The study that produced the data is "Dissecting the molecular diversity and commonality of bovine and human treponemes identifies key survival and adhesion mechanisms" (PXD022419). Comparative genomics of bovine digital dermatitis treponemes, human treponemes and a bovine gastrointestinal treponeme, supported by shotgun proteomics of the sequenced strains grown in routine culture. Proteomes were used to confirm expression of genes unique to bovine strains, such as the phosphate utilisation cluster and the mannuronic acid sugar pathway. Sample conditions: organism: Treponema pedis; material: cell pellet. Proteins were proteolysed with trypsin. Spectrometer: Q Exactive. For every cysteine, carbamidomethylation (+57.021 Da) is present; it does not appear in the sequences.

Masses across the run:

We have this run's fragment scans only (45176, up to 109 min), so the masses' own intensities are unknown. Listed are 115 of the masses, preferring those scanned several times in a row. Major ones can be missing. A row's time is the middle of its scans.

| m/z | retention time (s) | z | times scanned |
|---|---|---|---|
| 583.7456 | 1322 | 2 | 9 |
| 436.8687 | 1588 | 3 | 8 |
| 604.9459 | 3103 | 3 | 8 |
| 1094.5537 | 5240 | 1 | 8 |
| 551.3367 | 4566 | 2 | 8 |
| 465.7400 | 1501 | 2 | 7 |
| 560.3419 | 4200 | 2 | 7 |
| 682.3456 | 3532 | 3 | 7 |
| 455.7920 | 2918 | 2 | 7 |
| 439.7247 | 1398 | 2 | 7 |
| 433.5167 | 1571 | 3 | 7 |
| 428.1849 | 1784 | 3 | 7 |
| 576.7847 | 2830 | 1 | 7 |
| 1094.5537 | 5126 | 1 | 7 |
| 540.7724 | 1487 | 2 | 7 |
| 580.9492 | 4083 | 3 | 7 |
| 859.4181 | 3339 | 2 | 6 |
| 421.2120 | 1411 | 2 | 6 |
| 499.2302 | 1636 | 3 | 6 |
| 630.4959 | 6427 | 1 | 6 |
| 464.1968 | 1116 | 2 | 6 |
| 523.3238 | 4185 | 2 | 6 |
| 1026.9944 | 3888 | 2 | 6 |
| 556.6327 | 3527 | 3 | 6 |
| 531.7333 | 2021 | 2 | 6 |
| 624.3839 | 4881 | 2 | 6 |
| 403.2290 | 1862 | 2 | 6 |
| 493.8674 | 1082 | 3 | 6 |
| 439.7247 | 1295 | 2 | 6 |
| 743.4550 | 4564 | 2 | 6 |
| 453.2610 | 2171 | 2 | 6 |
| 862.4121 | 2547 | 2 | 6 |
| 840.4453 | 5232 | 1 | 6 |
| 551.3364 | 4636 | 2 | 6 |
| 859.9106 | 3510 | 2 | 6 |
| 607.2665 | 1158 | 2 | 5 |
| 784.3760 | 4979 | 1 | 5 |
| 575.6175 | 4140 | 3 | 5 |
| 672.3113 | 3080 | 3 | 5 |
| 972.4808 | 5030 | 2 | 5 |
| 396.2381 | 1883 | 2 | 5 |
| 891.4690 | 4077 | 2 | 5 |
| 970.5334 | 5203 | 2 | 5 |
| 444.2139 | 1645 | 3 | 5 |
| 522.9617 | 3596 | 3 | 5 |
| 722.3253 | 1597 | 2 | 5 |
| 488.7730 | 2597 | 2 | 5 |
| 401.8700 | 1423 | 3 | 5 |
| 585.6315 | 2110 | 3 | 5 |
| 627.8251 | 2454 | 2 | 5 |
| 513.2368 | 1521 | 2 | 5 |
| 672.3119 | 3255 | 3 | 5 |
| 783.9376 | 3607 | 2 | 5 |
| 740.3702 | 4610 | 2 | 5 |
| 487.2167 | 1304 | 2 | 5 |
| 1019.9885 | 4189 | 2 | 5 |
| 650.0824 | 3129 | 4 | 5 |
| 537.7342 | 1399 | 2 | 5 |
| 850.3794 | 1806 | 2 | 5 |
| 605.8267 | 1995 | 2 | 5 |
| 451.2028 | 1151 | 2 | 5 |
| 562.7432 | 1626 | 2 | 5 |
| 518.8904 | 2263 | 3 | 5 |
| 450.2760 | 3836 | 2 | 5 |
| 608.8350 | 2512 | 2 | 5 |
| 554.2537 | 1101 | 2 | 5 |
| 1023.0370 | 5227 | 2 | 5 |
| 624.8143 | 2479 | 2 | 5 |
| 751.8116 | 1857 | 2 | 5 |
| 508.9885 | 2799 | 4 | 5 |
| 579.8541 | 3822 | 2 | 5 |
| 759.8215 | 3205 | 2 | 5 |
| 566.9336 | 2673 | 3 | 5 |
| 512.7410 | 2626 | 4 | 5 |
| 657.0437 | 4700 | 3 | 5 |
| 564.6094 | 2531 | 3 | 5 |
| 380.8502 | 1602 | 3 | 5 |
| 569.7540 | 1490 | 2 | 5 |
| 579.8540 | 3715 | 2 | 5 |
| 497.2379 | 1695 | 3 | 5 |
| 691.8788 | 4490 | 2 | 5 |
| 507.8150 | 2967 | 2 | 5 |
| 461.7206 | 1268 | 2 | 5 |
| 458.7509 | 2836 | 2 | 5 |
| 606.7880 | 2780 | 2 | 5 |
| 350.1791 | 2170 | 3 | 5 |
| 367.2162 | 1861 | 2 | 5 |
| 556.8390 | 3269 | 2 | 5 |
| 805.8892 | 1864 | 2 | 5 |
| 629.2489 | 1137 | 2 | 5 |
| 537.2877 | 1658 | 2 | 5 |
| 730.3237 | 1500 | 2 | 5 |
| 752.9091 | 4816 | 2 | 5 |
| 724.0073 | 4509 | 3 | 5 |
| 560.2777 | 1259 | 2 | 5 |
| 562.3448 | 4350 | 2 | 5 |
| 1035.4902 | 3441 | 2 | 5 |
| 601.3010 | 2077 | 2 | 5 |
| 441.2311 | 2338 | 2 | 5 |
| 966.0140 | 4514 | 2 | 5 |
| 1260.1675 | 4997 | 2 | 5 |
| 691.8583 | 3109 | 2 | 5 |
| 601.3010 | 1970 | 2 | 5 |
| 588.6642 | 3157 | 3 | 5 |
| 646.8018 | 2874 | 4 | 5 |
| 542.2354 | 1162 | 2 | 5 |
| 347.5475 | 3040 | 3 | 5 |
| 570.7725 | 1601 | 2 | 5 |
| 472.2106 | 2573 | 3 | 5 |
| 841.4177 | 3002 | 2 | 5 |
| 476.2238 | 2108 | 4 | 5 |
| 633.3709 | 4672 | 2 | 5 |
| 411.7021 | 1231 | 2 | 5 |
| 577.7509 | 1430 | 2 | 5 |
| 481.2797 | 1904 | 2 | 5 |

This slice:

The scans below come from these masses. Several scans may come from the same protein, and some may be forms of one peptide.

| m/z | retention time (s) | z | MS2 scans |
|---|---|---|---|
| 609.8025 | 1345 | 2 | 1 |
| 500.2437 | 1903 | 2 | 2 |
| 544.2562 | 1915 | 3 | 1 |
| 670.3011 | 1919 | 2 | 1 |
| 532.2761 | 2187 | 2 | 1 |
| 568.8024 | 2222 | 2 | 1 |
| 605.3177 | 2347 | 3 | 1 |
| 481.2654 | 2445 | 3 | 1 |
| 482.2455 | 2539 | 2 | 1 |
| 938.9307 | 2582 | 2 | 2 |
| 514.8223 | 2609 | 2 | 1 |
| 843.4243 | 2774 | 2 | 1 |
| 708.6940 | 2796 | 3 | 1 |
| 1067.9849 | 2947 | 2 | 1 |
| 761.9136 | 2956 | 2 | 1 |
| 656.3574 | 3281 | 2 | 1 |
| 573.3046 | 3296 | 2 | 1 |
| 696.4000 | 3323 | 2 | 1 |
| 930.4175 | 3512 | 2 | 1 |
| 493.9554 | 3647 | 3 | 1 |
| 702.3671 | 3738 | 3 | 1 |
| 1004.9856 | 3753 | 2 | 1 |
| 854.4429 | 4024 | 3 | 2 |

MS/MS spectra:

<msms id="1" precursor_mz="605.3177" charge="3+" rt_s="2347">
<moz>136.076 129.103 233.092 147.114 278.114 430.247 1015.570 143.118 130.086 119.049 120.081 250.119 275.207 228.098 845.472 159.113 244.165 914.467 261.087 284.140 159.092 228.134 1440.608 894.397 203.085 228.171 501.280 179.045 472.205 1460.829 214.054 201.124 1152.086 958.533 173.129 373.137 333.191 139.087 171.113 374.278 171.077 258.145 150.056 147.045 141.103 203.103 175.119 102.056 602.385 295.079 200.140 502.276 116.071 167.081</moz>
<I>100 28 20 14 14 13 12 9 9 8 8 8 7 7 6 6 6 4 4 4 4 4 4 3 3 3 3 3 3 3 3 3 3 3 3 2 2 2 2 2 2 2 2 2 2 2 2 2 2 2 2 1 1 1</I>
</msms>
Peak identities: {"102.056": "immonium E", "129.103": "y1-H2O+", "130.086": "y1-NH3+", "136.076": "immonium Y", "143.118": "int. GL-CO", "147.114": "y1+", "171.113": "int. GL", "200.140": "int. LN-CO", "228.134": "int. LN", "228.171": "int. VK", "250.119": "a2+", "261.087": "b2-NH3+", "275.207": "y2+", "278.114": "b2+", "373.137": "int. NEE", "374.278": "y3+", "472.205": "int. NEEV", "602.385": "y5+", "845.472": "y7+", "1015.570": "y9+"}
Candidates: {"YNYSTGLGLNEEVVKK": "90%"}
From: a variant or close relative of FeS assembly protein SufB (HMPREF9195_01180, A0AA87TEZ7, Treponema medium)

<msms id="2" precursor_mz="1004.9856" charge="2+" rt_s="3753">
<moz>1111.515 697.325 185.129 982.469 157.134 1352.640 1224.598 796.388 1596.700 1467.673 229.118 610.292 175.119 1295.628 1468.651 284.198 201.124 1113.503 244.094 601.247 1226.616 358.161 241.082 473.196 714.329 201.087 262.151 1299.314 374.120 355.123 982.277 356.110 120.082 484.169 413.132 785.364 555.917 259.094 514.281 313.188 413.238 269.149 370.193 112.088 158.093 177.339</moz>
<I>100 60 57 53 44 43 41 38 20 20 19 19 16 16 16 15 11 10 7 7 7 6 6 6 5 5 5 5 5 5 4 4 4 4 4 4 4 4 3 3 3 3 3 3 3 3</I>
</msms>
Peak identities: {"112.088": "immonium R-NH3", "120.082": "immonium F", "157.134": "a2+", "158.093": "y1-NH3+", "175.119": "y1+", "185.129": "b2+", "201.124": "int. VE-CO", "229.118": "int. VE", "241.082": "int. EE-H2O", "244.094": "int. DGA", "259.094": "int. EE", "262.151": "y2+", "284.198": "b3+", "356.110": "int. EED-H2O", "358.161": "int. VEE", "374.120": "int. EED", "413.238": "b4+", "610.292": "y6+", "697.325": "y7+", "714.329": "b7+", "785.364": "b8+", "796.388": "y8+", "982.469": "y9+", "1111.515": "y10+", "1224.598": "y11+", "1295.628": "y12+", "1352.640": "y13+", "1467.673": "y14+", "1596.700": "y15+"}
Candidates: {"AIVEEDGAIEWVSGSFGSR": "99%"}
From: FeS assembly protein SufB (HMPREF9195_01180, A0AA87TEZ7, Treponema medium)

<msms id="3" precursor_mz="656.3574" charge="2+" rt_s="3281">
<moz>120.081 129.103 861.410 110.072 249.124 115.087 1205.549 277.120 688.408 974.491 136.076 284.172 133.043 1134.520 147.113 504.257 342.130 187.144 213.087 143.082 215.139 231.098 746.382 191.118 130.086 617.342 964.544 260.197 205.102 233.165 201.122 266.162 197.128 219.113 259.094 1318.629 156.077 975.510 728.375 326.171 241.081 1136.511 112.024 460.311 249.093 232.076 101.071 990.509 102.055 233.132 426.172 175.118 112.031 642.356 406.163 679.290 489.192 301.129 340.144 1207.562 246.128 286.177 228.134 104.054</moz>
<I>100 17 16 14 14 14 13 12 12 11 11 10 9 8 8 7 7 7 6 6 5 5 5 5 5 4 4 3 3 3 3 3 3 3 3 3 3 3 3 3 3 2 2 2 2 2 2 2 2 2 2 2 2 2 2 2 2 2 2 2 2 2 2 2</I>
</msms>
Peak identities: {"104.054": "immonium M", "129.103": "y1-H2O+", "130.086": "y1-NH3+", "136.076": "immonium Y", "147.113": "y1+", "201.122": "b2+", "260.197": "y2+", "460.311": "y4+", "688.408": "y6+", "964.544": "y8+"}
Candidates: {"VTM(+15.99)LYPMSILK": "90%"}
From: FeS assembly protein SufB (HMPREF9195_01180, A0AA87TEZ7, Treponema medium)
Looks chimeric with: AAFEETLACIDEIGYHK, 3+, precursor 656.31. Ions: b2+ 143.082, y2+ 284.172, y4+ 504.257, y5+ 617.342, y6+ 746.382, y7+ 861.410, y8+ 974.491, y9+ 1134.520

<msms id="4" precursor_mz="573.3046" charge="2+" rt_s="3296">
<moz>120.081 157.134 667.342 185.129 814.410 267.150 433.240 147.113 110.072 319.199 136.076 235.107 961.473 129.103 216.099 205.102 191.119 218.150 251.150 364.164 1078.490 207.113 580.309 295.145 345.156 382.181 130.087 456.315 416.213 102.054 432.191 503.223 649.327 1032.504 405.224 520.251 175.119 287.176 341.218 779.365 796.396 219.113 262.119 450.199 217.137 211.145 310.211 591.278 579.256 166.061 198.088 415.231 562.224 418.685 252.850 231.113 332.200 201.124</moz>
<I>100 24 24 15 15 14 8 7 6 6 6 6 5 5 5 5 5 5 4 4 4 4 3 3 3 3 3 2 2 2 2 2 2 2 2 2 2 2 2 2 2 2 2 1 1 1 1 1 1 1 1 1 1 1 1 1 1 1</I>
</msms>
Peak identities: {"120.081": "immonium F", "129.103": "y1-H2O+", "130.087": "y1-NH3+", "147.113": "y1+", "157.134": "a2+", "185.129": "b2+", "191.119": "int. AF-CO", "198.088": "int. NT-H2O", "201.124": "y2-NH3+", "207.113": "int. FS-CO", "216.099": "int. NT", "218.150": "y2+", "219.113": "int. AF", "235.107": "int. FS", "262.119": "int. FN", "267.150": "int. FF-CO", "295.145": "int. FF", "319.199": "y3+", "332.200": "b3+", "415.231": "y4-H2O+", "416.213": "y4-NH3+", "433.240": "y4+", "450.199": "int. SFNT", "580.309": "y5+", "649.327": "y6-H2O+", "667.342": "y6+", "796.396": "y7-H2O+", "814.410": "y7+", "961.473": "y8+"}
Candidates: {"LAFFSFNTAK": "99%"}
From: HDOD domain-containing protein (TPE_2293, S5ZQ42, Treponema pedis)

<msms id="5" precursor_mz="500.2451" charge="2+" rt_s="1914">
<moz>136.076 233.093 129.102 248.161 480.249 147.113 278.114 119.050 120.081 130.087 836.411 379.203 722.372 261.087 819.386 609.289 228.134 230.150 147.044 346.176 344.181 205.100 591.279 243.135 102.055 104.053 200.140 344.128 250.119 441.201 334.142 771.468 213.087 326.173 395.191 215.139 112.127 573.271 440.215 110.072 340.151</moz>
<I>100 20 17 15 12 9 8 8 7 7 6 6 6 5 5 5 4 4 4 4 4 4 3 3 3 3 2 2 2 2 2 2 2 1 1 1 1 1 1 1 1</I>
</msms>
Peak identities: {"102.055": "immonium E", "104.053": "immonium M", "129.102": "y1-H2O+", "130.087": "y1-NH3+", "136.076": "immonium Y", "147.113": "y1+", "200.140": "int. NL-CO", "215.139": "int. LE-CO", "228.134": "int. NL", "230.150": "y2-H2O+", "243.135": "int. LE", "248.161": "y2+", "250.119": "a2+", "261.087": "b2-NH3+", "278.114": "b2+", "326.173": "int. LET-H2O", "334.142": "int. TMT", "344.181": "int. LET", "379.203": "y3+", "480.249": "y4+", "591.279": "y5-H2O+", "609.289": "y5+", "722.372": "y6+", "819.386": "y7-NH3+", "836.411": "y7+"}
Candidates: {"YNLETMTK": "99%"}
From: Threonine dehydrogenase (kbl, S6A928, Treponema pedis)

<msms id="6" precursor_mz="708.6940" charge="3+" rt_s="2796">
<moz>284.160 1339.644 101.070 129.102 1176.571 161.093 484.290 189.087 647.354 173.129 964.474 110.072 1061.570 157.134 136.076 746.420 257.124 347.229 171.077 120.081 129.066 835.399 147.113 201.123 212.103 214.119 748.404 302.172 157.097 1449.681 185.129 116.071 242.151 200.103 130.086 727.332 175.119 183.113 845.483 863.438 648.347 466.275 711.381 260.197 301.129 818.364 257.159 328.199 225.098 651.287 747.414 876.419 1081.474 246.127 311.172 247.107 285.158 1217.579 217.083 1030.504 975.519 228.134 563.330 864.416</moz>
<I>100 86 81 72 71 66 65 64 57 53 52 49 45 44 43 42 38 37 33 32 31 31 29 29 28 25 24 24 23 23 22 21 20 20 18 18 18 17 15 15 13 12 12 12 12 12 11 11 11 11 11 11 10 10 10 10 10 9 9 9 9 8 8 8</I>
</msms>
Peak identities: {"101.070": "immonium Q", "110.072": "immonium H", "129.066": "int. AG", "129.102": "y1-H2O+", "130.086": "y1-NH3+", "136.076": "immonium Y", "147.113": "y1+", "157.097": "int. GV", "157.134": "int. LA-CO", "161.093": "a2+", "171.077": "b2-H2O+", "173.129": "int. SL-CO", "183.113": "int. SL-H2O", "185.129": "int. LA", "189.087": "b2+", "200.103": "int. AQ", "201.123": "int. SL", "214.119": "int. GVG", "217.083": "int. SE", "225.098": "int. HS", "228.134": "int. AGV", "242.151": "int. LAG", "257.124": "int. GAQ", "260.197": "y2+", "284.160": "b3-H2O+", "285.158": "int. AGVG", "301.129": "int. YH", "302.172": "b3+", "347.229": "y3+", "466.275": "y4-H2O+", "484.290": "y4+", "647.354": "y5+", "746.420": "y6+", "845.483": "y7+", "1061.570": "y9+", "1339.644": "y11+", "1449.681": "y12-H2O+"}
Candidates: {"TSLAGVGAQYDSEVVYHSLK": "99%"}
From: a variant or close relative of FeS assembly protein SufB (HMPREF9195_01180, A0AA87TEZ7, Treponema medium)

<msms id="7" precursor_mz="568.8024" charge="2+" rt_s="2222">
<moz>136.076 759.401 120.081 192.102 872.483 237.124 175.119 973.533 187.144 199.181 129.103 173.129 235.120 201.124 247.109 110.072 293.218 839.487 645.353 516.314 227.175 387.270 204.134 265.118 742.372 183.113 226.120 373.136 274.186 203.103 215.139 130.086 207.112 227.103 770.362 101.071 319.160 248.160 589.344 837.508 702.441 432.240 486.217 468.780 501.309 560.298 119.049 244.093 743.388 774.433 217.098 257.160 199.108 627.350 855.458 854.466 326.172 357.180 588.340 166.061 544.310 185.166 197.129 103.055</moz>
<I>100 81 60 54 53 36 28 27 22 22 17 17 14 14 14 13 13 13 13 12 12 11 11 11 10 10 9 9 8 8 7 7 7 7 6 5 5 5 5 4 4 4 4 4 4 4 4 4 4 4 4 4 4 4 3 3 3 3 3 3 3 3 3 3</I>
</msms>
Peak identities: {"136.076": "immonium Y", "175.119": "y1+", "187.144": "int. TI-CO", "197.129": "int. TI-H2O", "215.139": "int. TI", "237.124": "a2+", "244.093": "int. NE", "247.109": "b2-H2O+", "257.160": "y2-NH3+", "265.118": "b2+", "274.186": "y2+", "373.136": "int. NEE", "387.270": "y3+", "486.217": "int. INEE", "516.314": "y4+", "627.350": "y5-H2O+", "645.353": "y5+", "742.372": "y6-NH3+", "759.401": "y6+", "854.466": "y7-H2O+", "855.458": "y7-NH3+", "872.483": "y7+", "973.533": "y8+"}
Candidates: {"YTINEEIVR": "99%"}
From: a variant or close relative of TIGR00255 family protein (HMPREF9195_01108, A0AA87TF29, Treponema medium)

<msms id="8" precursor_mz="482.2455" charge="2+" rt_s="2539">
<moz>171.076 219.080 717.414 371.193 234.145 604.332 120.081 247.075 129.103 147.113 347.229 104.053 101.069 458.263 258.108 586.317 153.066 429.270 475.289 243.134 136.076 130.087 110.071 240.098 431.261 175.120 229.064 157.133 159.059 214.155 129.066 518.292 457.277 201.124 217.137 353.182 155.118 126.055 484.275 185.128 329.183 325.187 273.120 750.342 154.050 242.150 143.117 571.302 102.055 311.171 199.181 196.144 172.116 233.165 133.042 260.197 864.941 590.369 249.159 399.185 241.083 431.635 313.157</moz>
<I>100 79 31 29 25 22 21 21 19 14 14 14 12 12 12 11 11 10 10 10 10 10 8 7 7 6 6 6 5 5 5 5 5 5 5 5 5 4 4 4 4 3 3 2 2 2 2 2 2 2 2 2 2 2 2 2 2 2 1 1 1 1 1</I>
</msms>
Peak identities: {"102.055": "immonium E", "104.053": "immonium M", "129.103": "y1-H2O+", "130.087": "y1-NH3+", "147.113": "y1+", "201.124": "int. LS", "214.155": "int. QL-CO", "219.080": "a2+", "229.064": "b2-H2O+", "234.145": "y2+", "240.098": "int. EQ-H2O", "242.150": "int. QL", "243.134": "int. LE", "247.075": "b2+", "258.108": "int. EQ", "311.171": "int. QLS-H2O", "329.183": "int. QLS", "347.229": "y3+", "353.182": "int. LEQ-H2O", "371.193": "int. LEQ", "457.277": "y4-H2O+", "458.263": "y4-NH3+", "475.289": "y4+", "484.275": "int. LEQL", "586.317": "y5-H2O+", "604.332": "y5+", "717.414": "y6+"}
Candidates: {"DMLEQLSK": "99%"}
From: Threonine dehydrogenase (kbl, S6A928, Treponema pedis)

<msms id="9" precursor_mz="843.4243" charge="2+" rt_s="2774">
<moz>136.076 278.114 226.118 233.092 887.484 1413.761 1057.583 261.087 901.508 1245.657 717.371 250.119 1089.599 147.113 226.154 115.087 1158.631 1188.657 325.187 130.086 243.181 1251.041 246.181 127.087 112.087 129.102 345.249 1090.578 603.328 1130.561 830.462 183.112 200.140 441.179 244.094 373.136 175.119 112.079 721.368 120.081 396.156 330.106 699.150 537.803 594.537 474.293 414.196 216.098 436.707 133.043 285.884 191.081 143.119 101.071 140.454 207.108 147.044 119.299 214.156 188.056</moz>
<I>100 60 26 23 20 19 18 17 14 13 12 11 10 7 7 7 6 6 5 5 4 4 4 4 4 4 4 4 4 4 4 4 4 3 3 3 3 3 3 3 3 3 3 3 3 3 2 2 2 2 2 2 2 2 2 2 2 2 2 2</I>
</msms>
Compared with scan 1, the neutral mass is about 128.10 Da lighter. Recurring here: scan 1's b2+ and y1+. Shifted by that mass: that scan's y3+ to 246.181 (y2+ here), y5+ to 474.293 (y4+ here), y7+ to 717.371 (y6+ here), y9+ to 887.484 (y8+ here).
Peak identities: {"129.102": "y1-H2O+", "130.086": "y1-NH3+", "136.076": "immonium Y", "147.113": "y1+", "216.098": "int. NE-CO", "244.094": "int. NE", "246.181": "y2+", "250.119": "a2+", "261.087": "b2-NH3+", "278.114": "b2+", "345.249": "y3+", "373.136": "int. NEE", "414.196": "int. GLNE", "441.179": "b3+", "474.293": "y4+", "603.328": "y5+", "717.371": "y6+", "830.462": "y7+", "887.484": "y8+", "1057.583": "y10+", "1158.631": "y11+", "1245.657": "y12+"}
Candidates: {"YNYSTGLGLNEEVVK": "99%"}
From: a variant or close relative of FeS assembly protein SufB (HMPREF9195_01180, A0AA87TEZ7, Treponema medium)

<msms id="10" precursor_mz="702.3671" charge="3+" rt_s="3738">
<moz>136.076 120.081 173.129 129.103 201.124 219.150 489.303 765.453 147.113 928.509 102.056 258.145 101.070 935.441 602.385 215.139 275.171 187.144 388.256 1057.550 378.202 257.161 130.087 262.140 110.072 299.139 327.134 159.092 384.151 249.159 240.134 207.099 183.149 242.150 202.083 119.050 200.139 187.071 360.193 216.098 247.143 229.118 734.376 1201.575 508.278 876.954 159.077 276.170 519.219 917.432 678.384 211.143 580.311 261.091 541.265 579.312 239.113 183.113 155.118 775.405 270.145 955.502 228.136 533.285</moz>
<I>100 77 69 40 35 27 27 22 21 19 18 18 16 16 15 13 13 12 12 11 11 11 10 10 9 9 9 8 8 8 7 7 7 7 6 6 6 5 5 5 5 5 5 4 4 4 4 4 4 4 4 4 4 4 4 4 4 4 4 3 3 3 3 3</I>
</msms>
Peak identities: {"101.070": "immonium Q", "102.056": "immonium E", "120.081": "immonium F", "129.103": "y1-H2O+", "130.087": "y1-NH3+", "136.076": "immonium Y", "147.113": "y1+", "173.129": "int. LS-CO", "183.113": "int. LS-H2O", "187.144": "int. TL-CO", "200.139": "int. NL-CO", "201.124": "int. LS", "202.083": "int. SN", "215.139": "int. TL", "228.136": "int. NL", "242.150": "int. LQ", "257.161": "y2-H2O+", "258.145": "y2-NH3+", "275.171": "y2+", "276.170": "b2+", "299.139": "int. YY-CO", "327.134": "int. YY", "360.193": "int. YLT-H2O", "378.202": "int. YLT", "388.256": "y3+", "489.303": "y4+", "541.265": "int. YYLT", "602.385": "y5+", "734.376": "b6+", "765.453": "y6+", "917.432": "b8-H2O+", "928.509": "y7+", "935.441": "b8+", "1057.550": "y8+"}
Candidates: {"FKEDTLSNLEYYLTLQK": "99%"}
From: HDOD domain-containing protein (TPE_2293, S5ZQ42, Treponema pedis)

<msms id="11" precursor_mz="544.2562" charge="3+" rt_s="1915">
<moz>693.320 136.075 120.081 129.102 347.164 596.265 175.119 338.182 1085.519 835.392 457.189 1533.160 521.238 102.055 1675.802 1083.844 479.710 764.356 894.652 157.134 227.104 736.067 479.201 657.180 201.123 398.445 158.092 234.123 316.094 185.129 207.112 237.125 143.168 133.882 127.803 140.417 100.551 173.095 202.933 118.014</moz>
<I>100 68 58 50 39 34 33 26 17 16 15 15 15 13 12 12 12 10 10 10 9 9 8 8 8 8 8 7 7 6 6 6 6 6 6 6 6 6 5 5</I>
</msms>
Peak identities: {"102.055": "immonium E", "120.081": "immonium F", "136.075": "immonium Y", "158.092": "y1-NH3+", "175.119": "y1+", "227.104": "int. PE", "338.182": "y2+", "347.164": "y5++", "596.265": "y4+", "693.320": "y5+", "764.356": "y6+", "835.392": "y7+"}
Candidates: {"YKNNFEAAPEEYR": "99%"}
From: HDOD domain-containing protein (TPE_2293, S5ZQ42, Treponema pedis)

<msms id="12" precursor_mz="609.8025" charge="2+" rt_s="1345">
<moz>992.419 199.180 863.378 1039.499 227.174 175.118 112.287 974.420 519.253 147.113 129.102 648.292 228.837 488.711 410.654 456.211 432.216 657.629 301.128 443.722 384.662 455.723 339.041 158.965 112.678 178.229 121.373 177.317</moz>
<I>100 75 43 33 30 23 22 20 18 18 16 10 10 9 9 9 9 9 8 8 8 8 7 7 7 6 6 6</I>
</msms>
Peak identities: {"175.118": "y1+", "199.180": "a2+", "227.174": "b2+", "432.216": "y3+", "519.253": "y4+", "648.292": "y5+", "863.378": "y7+", "974.420": "y8-H2O+", "992.419": "y8+"}
Candidates: {"LLETNESEQR": "99%"}
From: HDOD domain-containing protein (TPE_2293, S5ZQ42, Treponema pedis)

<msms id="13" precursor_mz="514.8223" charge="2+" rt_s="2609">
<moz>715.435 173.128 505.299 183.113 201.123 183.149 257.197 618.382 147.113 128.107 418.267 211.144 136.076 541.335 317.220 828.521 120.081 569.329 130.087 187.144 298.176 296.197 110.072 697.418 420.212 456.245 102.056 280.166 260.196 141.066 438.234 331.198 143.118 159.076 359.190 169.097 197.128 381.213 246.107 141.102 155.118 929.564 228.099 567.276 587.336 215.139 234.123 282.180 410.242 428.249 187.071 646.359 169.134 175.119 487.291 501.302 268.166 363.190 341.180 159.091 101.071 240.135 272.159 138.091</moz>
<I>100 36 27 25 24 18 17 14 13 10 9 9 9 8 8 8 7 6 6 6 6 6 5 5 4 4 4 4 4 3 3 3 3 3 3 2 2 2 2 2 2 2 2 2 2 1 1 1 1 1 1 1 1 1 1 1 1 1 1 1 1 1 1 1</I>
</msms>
Peak identities: {"130.087": "y1-NH3+", "141.066": "int. TG-H2O", "147.113": "y1+", "159.076": "int. TG", "173.128": "a2+", "183.113": "b2-H2O+", "183.149": "int. IP-CO", "187.144": "int. TI-CO", "197.128": "int. TI-H2O", "201.123": "b2+", "211.144": "int. IP", "215.139": "int. TI", "228.099": "int. STG-H2O", "246.107": "int. STG", "260.196": "y2+", "272.159": "int. TGL", "280.166": "int. PLS-H2O", "296.197": "b3-H2O+", "298.176": "int. PLS", "317.220": "y3+", "359.190": "int. LSTG", "418.267": "y4+", "456.245": "int. PLSTG", "487.291": "y5-H2O+", "505.299": "y5+", "569.329": "int. PLSTGL", "618.382": "y6+", "697.418": "y7-H2O+", "715.435": "y7+", "828.521": "y8+", "929.564": "y9+"}
Candidates: {"VTIPLSTGLK": "99%"}
From: HDOD domain-containing protein (TPE_2293, S5ZQ42, Treponema pedis)

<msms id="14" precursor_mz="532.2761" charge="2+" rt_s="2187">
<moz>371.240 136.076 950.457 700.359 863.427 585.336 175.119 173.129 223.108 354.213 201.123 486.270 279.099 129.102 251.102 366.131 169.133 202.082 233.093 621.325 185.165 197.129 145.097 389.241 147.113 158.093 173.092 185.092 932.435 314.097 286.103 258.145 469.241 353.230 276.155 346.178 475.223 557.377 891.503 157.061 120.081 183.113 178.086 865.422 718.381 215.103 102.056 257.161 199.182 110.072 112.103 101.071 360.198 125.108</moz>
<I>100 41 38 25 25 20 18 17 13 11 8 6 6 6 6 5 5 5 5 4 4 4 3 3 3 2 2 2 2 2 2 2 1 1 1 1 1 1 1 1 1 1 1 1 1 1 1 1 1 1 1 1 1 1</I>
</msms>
Peak identities: {"136.076": "immonium Y", "158.093": "y1-NH3+", "169.133": "int. PV-CO", "173.129": "a2+", "175.119": "y1+", "183.113": "b2-H2O+", "197.129": "int. PV", "201.123": "b2+", "215.103": "int. DV", "223.108": "int. SY-CO", "233.093": "int. SY-H2O", "251.102": "int. SY", "257.161": "y2-NH3+", "279.099": "int. YD", "346.178": "b3-H2O+", "353.230": "y3-H2O+", "354.213": "y3-NH3+", "366.131": "int. SYD", "371.240": "y3+", "469.241": "y4-NH3+", "486.270": "y4+", "585.336": "y5+", "700.359": "y6+", "863.427": "y7+", "950.457": "y8+"}
Candidates: {"ISYDVDPVR": "99%"}
From: Threonine dehydrogenase (kbl, S6A928, Treponema pedis)

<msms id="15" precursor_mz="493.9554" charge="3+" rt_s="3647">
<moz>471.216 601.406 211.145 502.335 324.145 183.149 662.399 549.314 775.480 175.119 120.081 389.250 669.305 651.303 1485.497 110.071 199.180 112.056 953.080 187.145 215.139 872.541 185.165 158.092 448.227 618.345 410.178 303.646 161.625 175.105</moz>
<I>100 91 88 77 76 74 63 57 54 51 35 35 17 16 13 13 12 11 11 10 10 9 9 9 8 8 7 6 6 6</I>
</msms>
Peak identities: {"110.071": "immonium H", "120.081": "immonium F", "158.092": "y1-NH3+", "175.119": "y1+", "183.149": "int. PI-CO", "187.145": "int. IT-CO", "211.145": "int. PI", "215.139": "int. IT", "324.145": "b2+", "389.250": "y3+", "471.216": "b3+", "502.335": "y4+", "601.406": "y5+", "651.303": "b5-H2O+", "669.305": "b5+"}
Candidates: {"WHFPTPIVITIR": "99%"}
From: HDOD domain-containing protein (TPE_2293, S5ZQ42, Treponema pedis)

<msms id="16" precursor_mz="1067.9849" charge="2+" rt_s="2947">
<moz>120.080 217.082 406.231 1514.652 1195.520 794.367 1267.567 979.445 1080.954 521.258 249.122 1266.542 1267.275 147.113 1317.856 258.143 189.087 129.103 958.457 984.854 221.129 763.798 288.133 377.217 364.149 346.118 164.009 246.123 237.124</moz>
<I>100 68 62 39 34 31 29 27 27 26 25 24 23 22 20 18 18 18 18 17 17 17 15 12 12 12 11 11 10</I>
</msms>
Peak identities: {"120.080": "immonium F", "129.103": "y1-H2O+", "147.113": "y1+", "189.087": "a2+", "217.082": "b2+", "221.129": "int. FT-CO", "249.122": "int. FT", "258.143": "int. TGV", "346.118": "int. GQC", "364.149": "b3+", "406.231": "y4+", "521.258": "y5+", "794.367": "y7+", "979.445": "y9+", "1195.520": "y11+", "1266.542": "y12+", "1514.652": "y14+"}
Candidates: {"SEFTGVTFASEGQCLDTGTK": "99%"}
From: a variant or close relative of FeS assembly protein SufB (HMPREF9195_01180, A0AA87TEZ7, Treponema medium)

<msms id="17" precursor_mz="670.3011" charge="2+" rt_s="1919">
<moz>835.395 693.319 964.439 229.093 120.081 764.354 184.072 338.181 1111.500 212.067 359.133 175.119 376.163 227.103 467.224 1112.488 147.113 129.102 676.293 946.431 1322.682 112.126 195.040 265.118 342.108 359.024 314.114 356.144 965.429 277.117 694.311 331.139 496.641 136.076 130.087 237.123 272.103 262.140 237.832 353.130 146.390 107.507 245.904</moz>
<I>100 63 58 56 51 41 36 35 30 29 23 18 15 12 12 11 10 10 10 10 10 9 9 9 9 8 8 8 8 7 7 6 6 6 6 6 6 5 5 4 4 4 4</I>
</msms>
Relative to scan 11, the neutral mass is about 291.16 Da lighter. The peaks in common include scan 11's y1+, y2+, y5+, y6+ and y7+.
Peak identities: {"120.081": "immonium F", "136.076": "immonium Y", "175.119": "y1+", "212.067": "b2-NH3+", "227.103": "int. PE", "229.093": "b2+", "277.117": "int. FE", "338.181": "y2+", "356.144": "int. PEE", "359.133": "b3-NH3+", "376.163": "b3+", "467.224": "y3+", "676.293": "y5-NH3+", "693.319": "y5+", "764.354": "y6+", "835.395": "y7+", "946.431": "y8-H2O+", "964.439": "y8+", "1111.500": "y9+"}
Candidates: {"NNFEAAPEEYR": "99%"}
From: HDOD domain-containing protein (TPE_2293, S5ZQ42, Treponema pedis)

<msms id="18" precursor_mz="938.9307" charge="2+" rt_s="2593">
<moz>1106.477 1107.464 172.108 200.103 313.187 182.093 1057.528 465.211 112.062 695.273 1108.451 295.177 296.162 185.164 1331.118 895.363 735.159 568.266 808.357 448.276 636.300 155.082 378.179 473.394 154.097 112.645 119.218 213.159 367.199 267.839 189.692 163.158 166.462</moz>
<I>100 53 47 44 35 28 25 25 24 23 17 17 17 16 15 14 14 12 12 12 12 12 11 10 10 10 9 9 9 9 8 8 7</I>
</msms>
Peak identities: {"172.108": "a2+", "182.093": "b2-H2O+", "200.103": "b2+", "295.177": "b3-H2O+", "296.162": "b3-NH3+", "313.187": "b3+", "367.199": "b4-NH3+", "378.179": "y3+", "465.211": "y4+", "808.357": "y7+", "1106.477": "y10+"}
Candidates: {"QAIANSWPNSLDDSCAK": "90%"}
From: Threonine dehydrogenase (kbl, S6A928, Treponema pedis)

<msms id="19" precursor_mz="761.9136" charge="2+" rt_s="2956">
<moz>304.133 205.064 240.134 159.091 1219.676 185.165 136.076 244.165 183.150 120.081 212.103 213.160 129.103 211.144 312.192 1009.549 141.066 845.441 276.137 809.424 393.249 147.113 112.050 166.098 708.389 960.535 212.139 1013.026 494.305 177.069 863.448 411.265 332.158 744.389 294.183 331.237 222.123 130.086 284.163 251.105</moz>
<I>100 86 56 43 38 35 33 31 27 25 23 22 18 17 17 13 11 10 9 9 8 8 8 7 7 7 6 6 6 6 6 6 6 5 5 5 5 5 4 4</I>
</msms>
Peak identities: {"129.103": "y1-H2O+", "130.086": "y1-NH3+", "136.076": "immonium Y", "141.066": "b2-CH4SO+", "147.113": "y1+", "177.069": "a2+", "183.150": "int. PI-CO", "205.064": "b2+", "211.144": "int. PI", "240.134": "b3-CH4SO+", "244.165": "y2+", "276.137": "a3+", "294.183": "int. PIT-H2O", "304.133": "b3+", "312.192": "int. PIT", "708.389": "y6+", "1009.549": "y9+", "1219.676": "y11+"}
Candidates: {"M(+15.99)GVPITVTSYTLPK": "90%"}
From: HDOD domain-containing protein (TPE_2293, S5ZQ42, Treponema pedis)

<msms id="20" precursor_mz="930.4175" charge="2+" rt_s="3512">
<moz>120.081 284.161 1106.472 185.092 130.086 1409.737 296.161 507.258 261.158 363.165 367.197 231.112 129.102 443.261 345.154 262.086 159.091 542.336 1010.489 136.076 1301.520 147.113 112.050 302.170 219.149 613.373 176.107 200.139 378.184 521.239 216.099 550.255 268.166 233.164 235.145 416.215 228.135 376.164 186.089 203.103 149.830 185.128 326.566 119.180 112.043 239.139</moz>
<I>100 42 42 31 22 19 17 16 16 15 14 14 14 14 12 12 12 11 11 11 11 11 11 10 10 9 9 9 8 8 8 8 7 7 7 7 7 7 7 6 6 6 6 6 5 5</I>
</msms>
Against scan 18, the neutral mass is about 17.03 Da lighter. Shared peaks include that scan's y3+ and y10+. Shifted by that mass: scan 18's b3+ to 296.161.
Peak identities: {"129.102": "y1-H2O+", "130.086": "y1-NH3+", "147.113": "y1+", "159.091": "immonium W", "200.139": "y2-H2O+", "268.166": "a3+", "296.161": "b3+", "367.197": "b4+", "378.184": "y3+", "550.255": "b6-H2O+", "1106.472": "y10+"}
Candidates: {"(-17.03)-QAIANSWPNSLDDSCAK": "90%"}
From: Threonine dehydrogenase (kbl, S6A928, Treponema pedis)

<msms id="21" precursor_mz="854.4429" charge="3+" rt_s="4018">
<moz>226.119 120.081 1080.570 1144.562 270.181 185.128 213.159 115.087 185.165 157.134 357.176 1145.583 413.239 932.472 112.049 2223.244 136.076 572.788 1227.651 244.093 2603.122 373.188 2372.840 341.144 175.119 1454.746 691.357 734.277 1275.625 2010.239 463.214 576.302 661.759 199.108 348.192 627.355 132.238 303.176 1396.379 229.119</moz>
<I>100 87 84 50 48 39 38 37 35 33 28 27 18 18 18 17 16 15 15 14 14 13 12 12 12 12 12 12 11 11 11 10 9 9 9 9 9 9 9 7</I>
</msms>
Peak identities: {"120.081": "immonium F", "136.076": "immonium Y", "157.134": "a2+", "175.119": "y1+", "185.128": "b2+", "303.176": "y2+", "341.144": "int. PEN", "357.176": "int. INE", "373.188": "int. PQF", "413.239": "b4+", "572.788": "y9++", "576.302": "b5+", "627.355": "y5-CH4SO+", "691.357": "y5+", "932.472": "b8+", "1144.562": "y9+", "1227.651": "y10-CH4SO+"}
Candidates: {"AIVEYINEIPQFPENIM(+15.99)QIQR": "90%"}
From: HDOD domain-containing protein (TPE_2293, S5ZQ42, Treponema pedis)

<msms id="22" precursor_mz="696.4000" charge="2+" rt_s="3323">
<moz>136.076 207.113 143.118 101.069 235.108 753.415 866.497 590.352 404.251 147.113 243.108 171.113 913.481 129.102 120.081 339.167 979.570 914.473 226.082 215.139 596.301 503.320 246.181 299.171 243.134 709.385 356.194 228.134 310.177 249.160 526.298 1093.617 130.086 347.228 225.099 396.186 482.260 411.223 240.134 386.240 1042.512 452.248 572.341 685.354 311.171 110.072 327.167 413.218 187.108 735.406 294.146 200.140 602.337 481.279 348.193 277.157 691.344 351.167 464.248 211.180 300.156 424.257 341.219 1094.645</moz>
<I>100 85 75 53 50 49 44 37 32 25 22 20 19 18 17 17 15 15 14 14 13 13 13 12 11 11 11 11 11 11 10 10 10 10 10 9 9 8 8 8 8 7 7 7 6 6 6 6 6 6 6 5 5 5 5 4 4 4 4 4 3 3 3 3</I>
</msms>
Peak identities: {"129.102": "y1-H2O+", "130.086": "y1-NH3+", "136.076": "immonium Y", "143.118": "a2+", "147.113": "y1+", "171.113": "b2+", "187.108": "int. SV", "200.140": "int. NL-CO", "228.134": "int. NL", "243.108": "int. QN", "246.181": "y2+", "249.160": "int. LY-CO", "277.157": "int. LY", "299.171": "b3+", "341.219": "int. NLL", "347.228": "y3+", "356.194": "int. IQN", "386.240": "y4-H2O+", "396.186": "b4-NH3+", "404.251": "y4+", "413.218": "b4+", "503.320": "y5+", "526.298": "b5+", "572.341": "y6-H2O+", "590.352": "y6+", "602.337": "y11-H2O++", "735.406": "y7-H2O+", "753.415": "y7+", "866.497": "y8+", "1093.617": "y10+"}
Candidates: {"GIQNLLYSVGTVK": "99%"}
From: HDOD domain-containing protein (TPE_2293, S5ZQ42, Treponema pedis)
Looks chimeric with: AYLEGFLNATYK, 2+, precursor 695.36. Ions: b2+ 235.108, y2+ 310.177, b3+ 348.193, y3+ 411.223, y4+ 482.260, y5+ 596.301, y6+ 709.385, y8+ 913.481

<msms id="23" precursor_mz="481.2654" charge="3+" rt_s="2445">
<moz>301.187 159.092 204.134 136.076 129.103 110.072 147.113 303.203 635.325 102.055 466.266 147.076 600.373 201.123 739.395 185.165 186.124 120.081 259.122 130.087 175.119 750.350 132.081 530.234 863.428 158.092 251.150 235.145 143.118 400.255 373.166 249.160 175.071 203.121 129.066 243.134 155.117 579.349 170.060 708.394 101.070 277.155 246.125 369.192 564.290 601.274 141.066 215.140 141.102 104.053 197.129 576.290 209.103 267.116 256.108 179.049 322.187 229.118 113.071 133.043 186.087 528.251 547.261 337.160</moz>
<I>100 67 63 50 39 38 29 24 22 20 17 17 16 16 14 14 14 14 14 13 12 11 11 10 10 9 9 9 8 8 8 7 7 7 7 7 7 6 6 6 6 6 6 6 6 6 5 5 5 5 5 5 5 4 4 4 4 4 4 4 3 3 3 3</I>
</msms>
Peak identities: {"102.055": "immonium E", "110.072": "immonium H", "129.103": "y1-H2O+", "130.087": "y1-NH3+", "136.076": "immonium Y", "147.113": "y1+", "158.092": "a2+", "186.087": "b2+", "186.124": "y2-H2O+", "204.134": "y2+", "303.203": "y3+", "322.187": "int. ALH", "337.160": "int. HAGA", "466.266": "y4+", "547.261": "b6-NH3+", "564.290": "b6+", "579.349": "y5+", "635.325": "b7+", "708.394": "y6+"}
Candidates: {"NALHAGAVELYVGK": "99%"}
From: FeS assembly protein SufB (HMPREF9195_01180, A0AA87TEZ7, Treponema medium)

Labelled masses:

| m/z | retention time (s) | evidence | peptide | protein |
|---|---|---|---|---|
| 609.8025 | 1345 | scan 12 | LLETNESEQR | HDOD domain-containing protein (S5ZQ42) |
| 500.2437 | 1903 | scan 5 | YNLETMTK | kbl |
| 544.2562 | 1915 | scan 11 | YKNNFEAAPEEYR | HDOD domain-containing protein (S5ZQ42) |
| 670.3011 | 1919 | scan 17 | NNFEAAPEEYR | HDOD domain-containing protein (S5ZQ42) |
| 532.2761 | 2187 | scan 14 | ISYDVDPVR | kbl |
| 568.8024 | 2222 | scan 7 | YTINEEIVR | a variant or close relative of TIGR00255 family protein (A0AA87TF29) |
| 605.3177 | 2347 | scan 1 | YNYSTGLGLNEEVVKK | a variant or close relative of FeS assembly protein SufB (A0AA87TEZ7) |
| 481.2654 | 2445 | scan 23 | NALHAGAVELYVGK | FeS assembly protein SufB (A0AA87TEZ7) |
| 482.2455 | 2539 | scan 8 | DMLEQLSK | kbl |
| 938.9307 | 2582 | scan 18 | QAIANSWPNSLDDSCAK | kbl |
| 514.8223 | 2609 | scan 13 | VTIPLSTGLK | HDOD domain-containing protein (S5ZQ42) |
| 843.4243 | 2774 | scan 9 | YNYSTGLGLNEEVVK | a variant or close relative of FeS assembly protein SufB (A0AA87TEZ7) |
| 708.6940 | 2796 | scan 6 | TSLAGVGAQYDSEVVYHSLK | a variant or close relative of FeS assembly protein SufB (A0AA87TEZ7) |
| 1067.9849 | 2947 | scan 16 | SEFTGVTFASEGQCLDTGTK | a variant or close relative of FeS assembly protein SufB (A0AA87TEZ7) |
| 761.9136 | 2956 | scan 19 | M(+15.99)GVPITVTSYTLPK | HDOD domain-containing protein (S5ZQ42) |
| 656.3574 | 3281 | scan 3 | VTM(+15.99)LYPMSILK | FeS assembly protein SufB (A0AA87TEZ7) |
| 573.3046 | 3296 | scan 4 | LAFFSFNTAK | HDOD domain-containing protein (S5ZQ42) |
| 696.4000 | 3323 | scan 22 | GIQNLLYSVGTVK | HDOD domain-containing protein (S5ZQ42) |
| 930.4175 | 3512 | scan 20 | (-17.03)-QAIANSWPNSLDDSCAK | kbl |
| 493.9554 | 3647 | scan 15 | WHFPTPIVITIR | HDOD domain-containing protein (S5ZQ42) |
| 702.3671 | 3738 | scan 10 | FKEDTLSNLEYYLTLQK | HDOD domain-containing protein (S5ZQ42) |
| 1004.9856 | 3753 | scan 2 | AIVEEDGAIEWVSGSFGSR | FeS assembly protein SufB (A0AA87TEZ7) |
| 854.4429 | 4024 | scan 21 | AIVEYINEIPQFPENIM(+15.99)QIQR | HDOD domain-containing protein (S5ZQ42) |

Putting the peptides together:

- Scans 1, 2, 3, 6, 9, 16 and 23: 7 peptides of FeS assembly protein SufB (HMPREF9195_01180, A0AA87TEZ7, Treponema medium) or of its close relatives.
- Scans 4, 10, 11, 12, 13, 15, 17, 19, 21 and 22: 10 peptides of HDOD domain-containing protein (TPE_2293, S5ZQ42, Treponema pedis). These scans cover residues 20-33, 100-116, 212-221, 230-250, 305-327, 336-345 and 415-439 of its 493 residues.
- Scans 5, 8, 14, 18 and 20: 4 peptides of Threonine dehydrogenase (kbl, S6A928, Treponema pedis). These scans cover residues 266-291 and 300-315 of its 358 residues.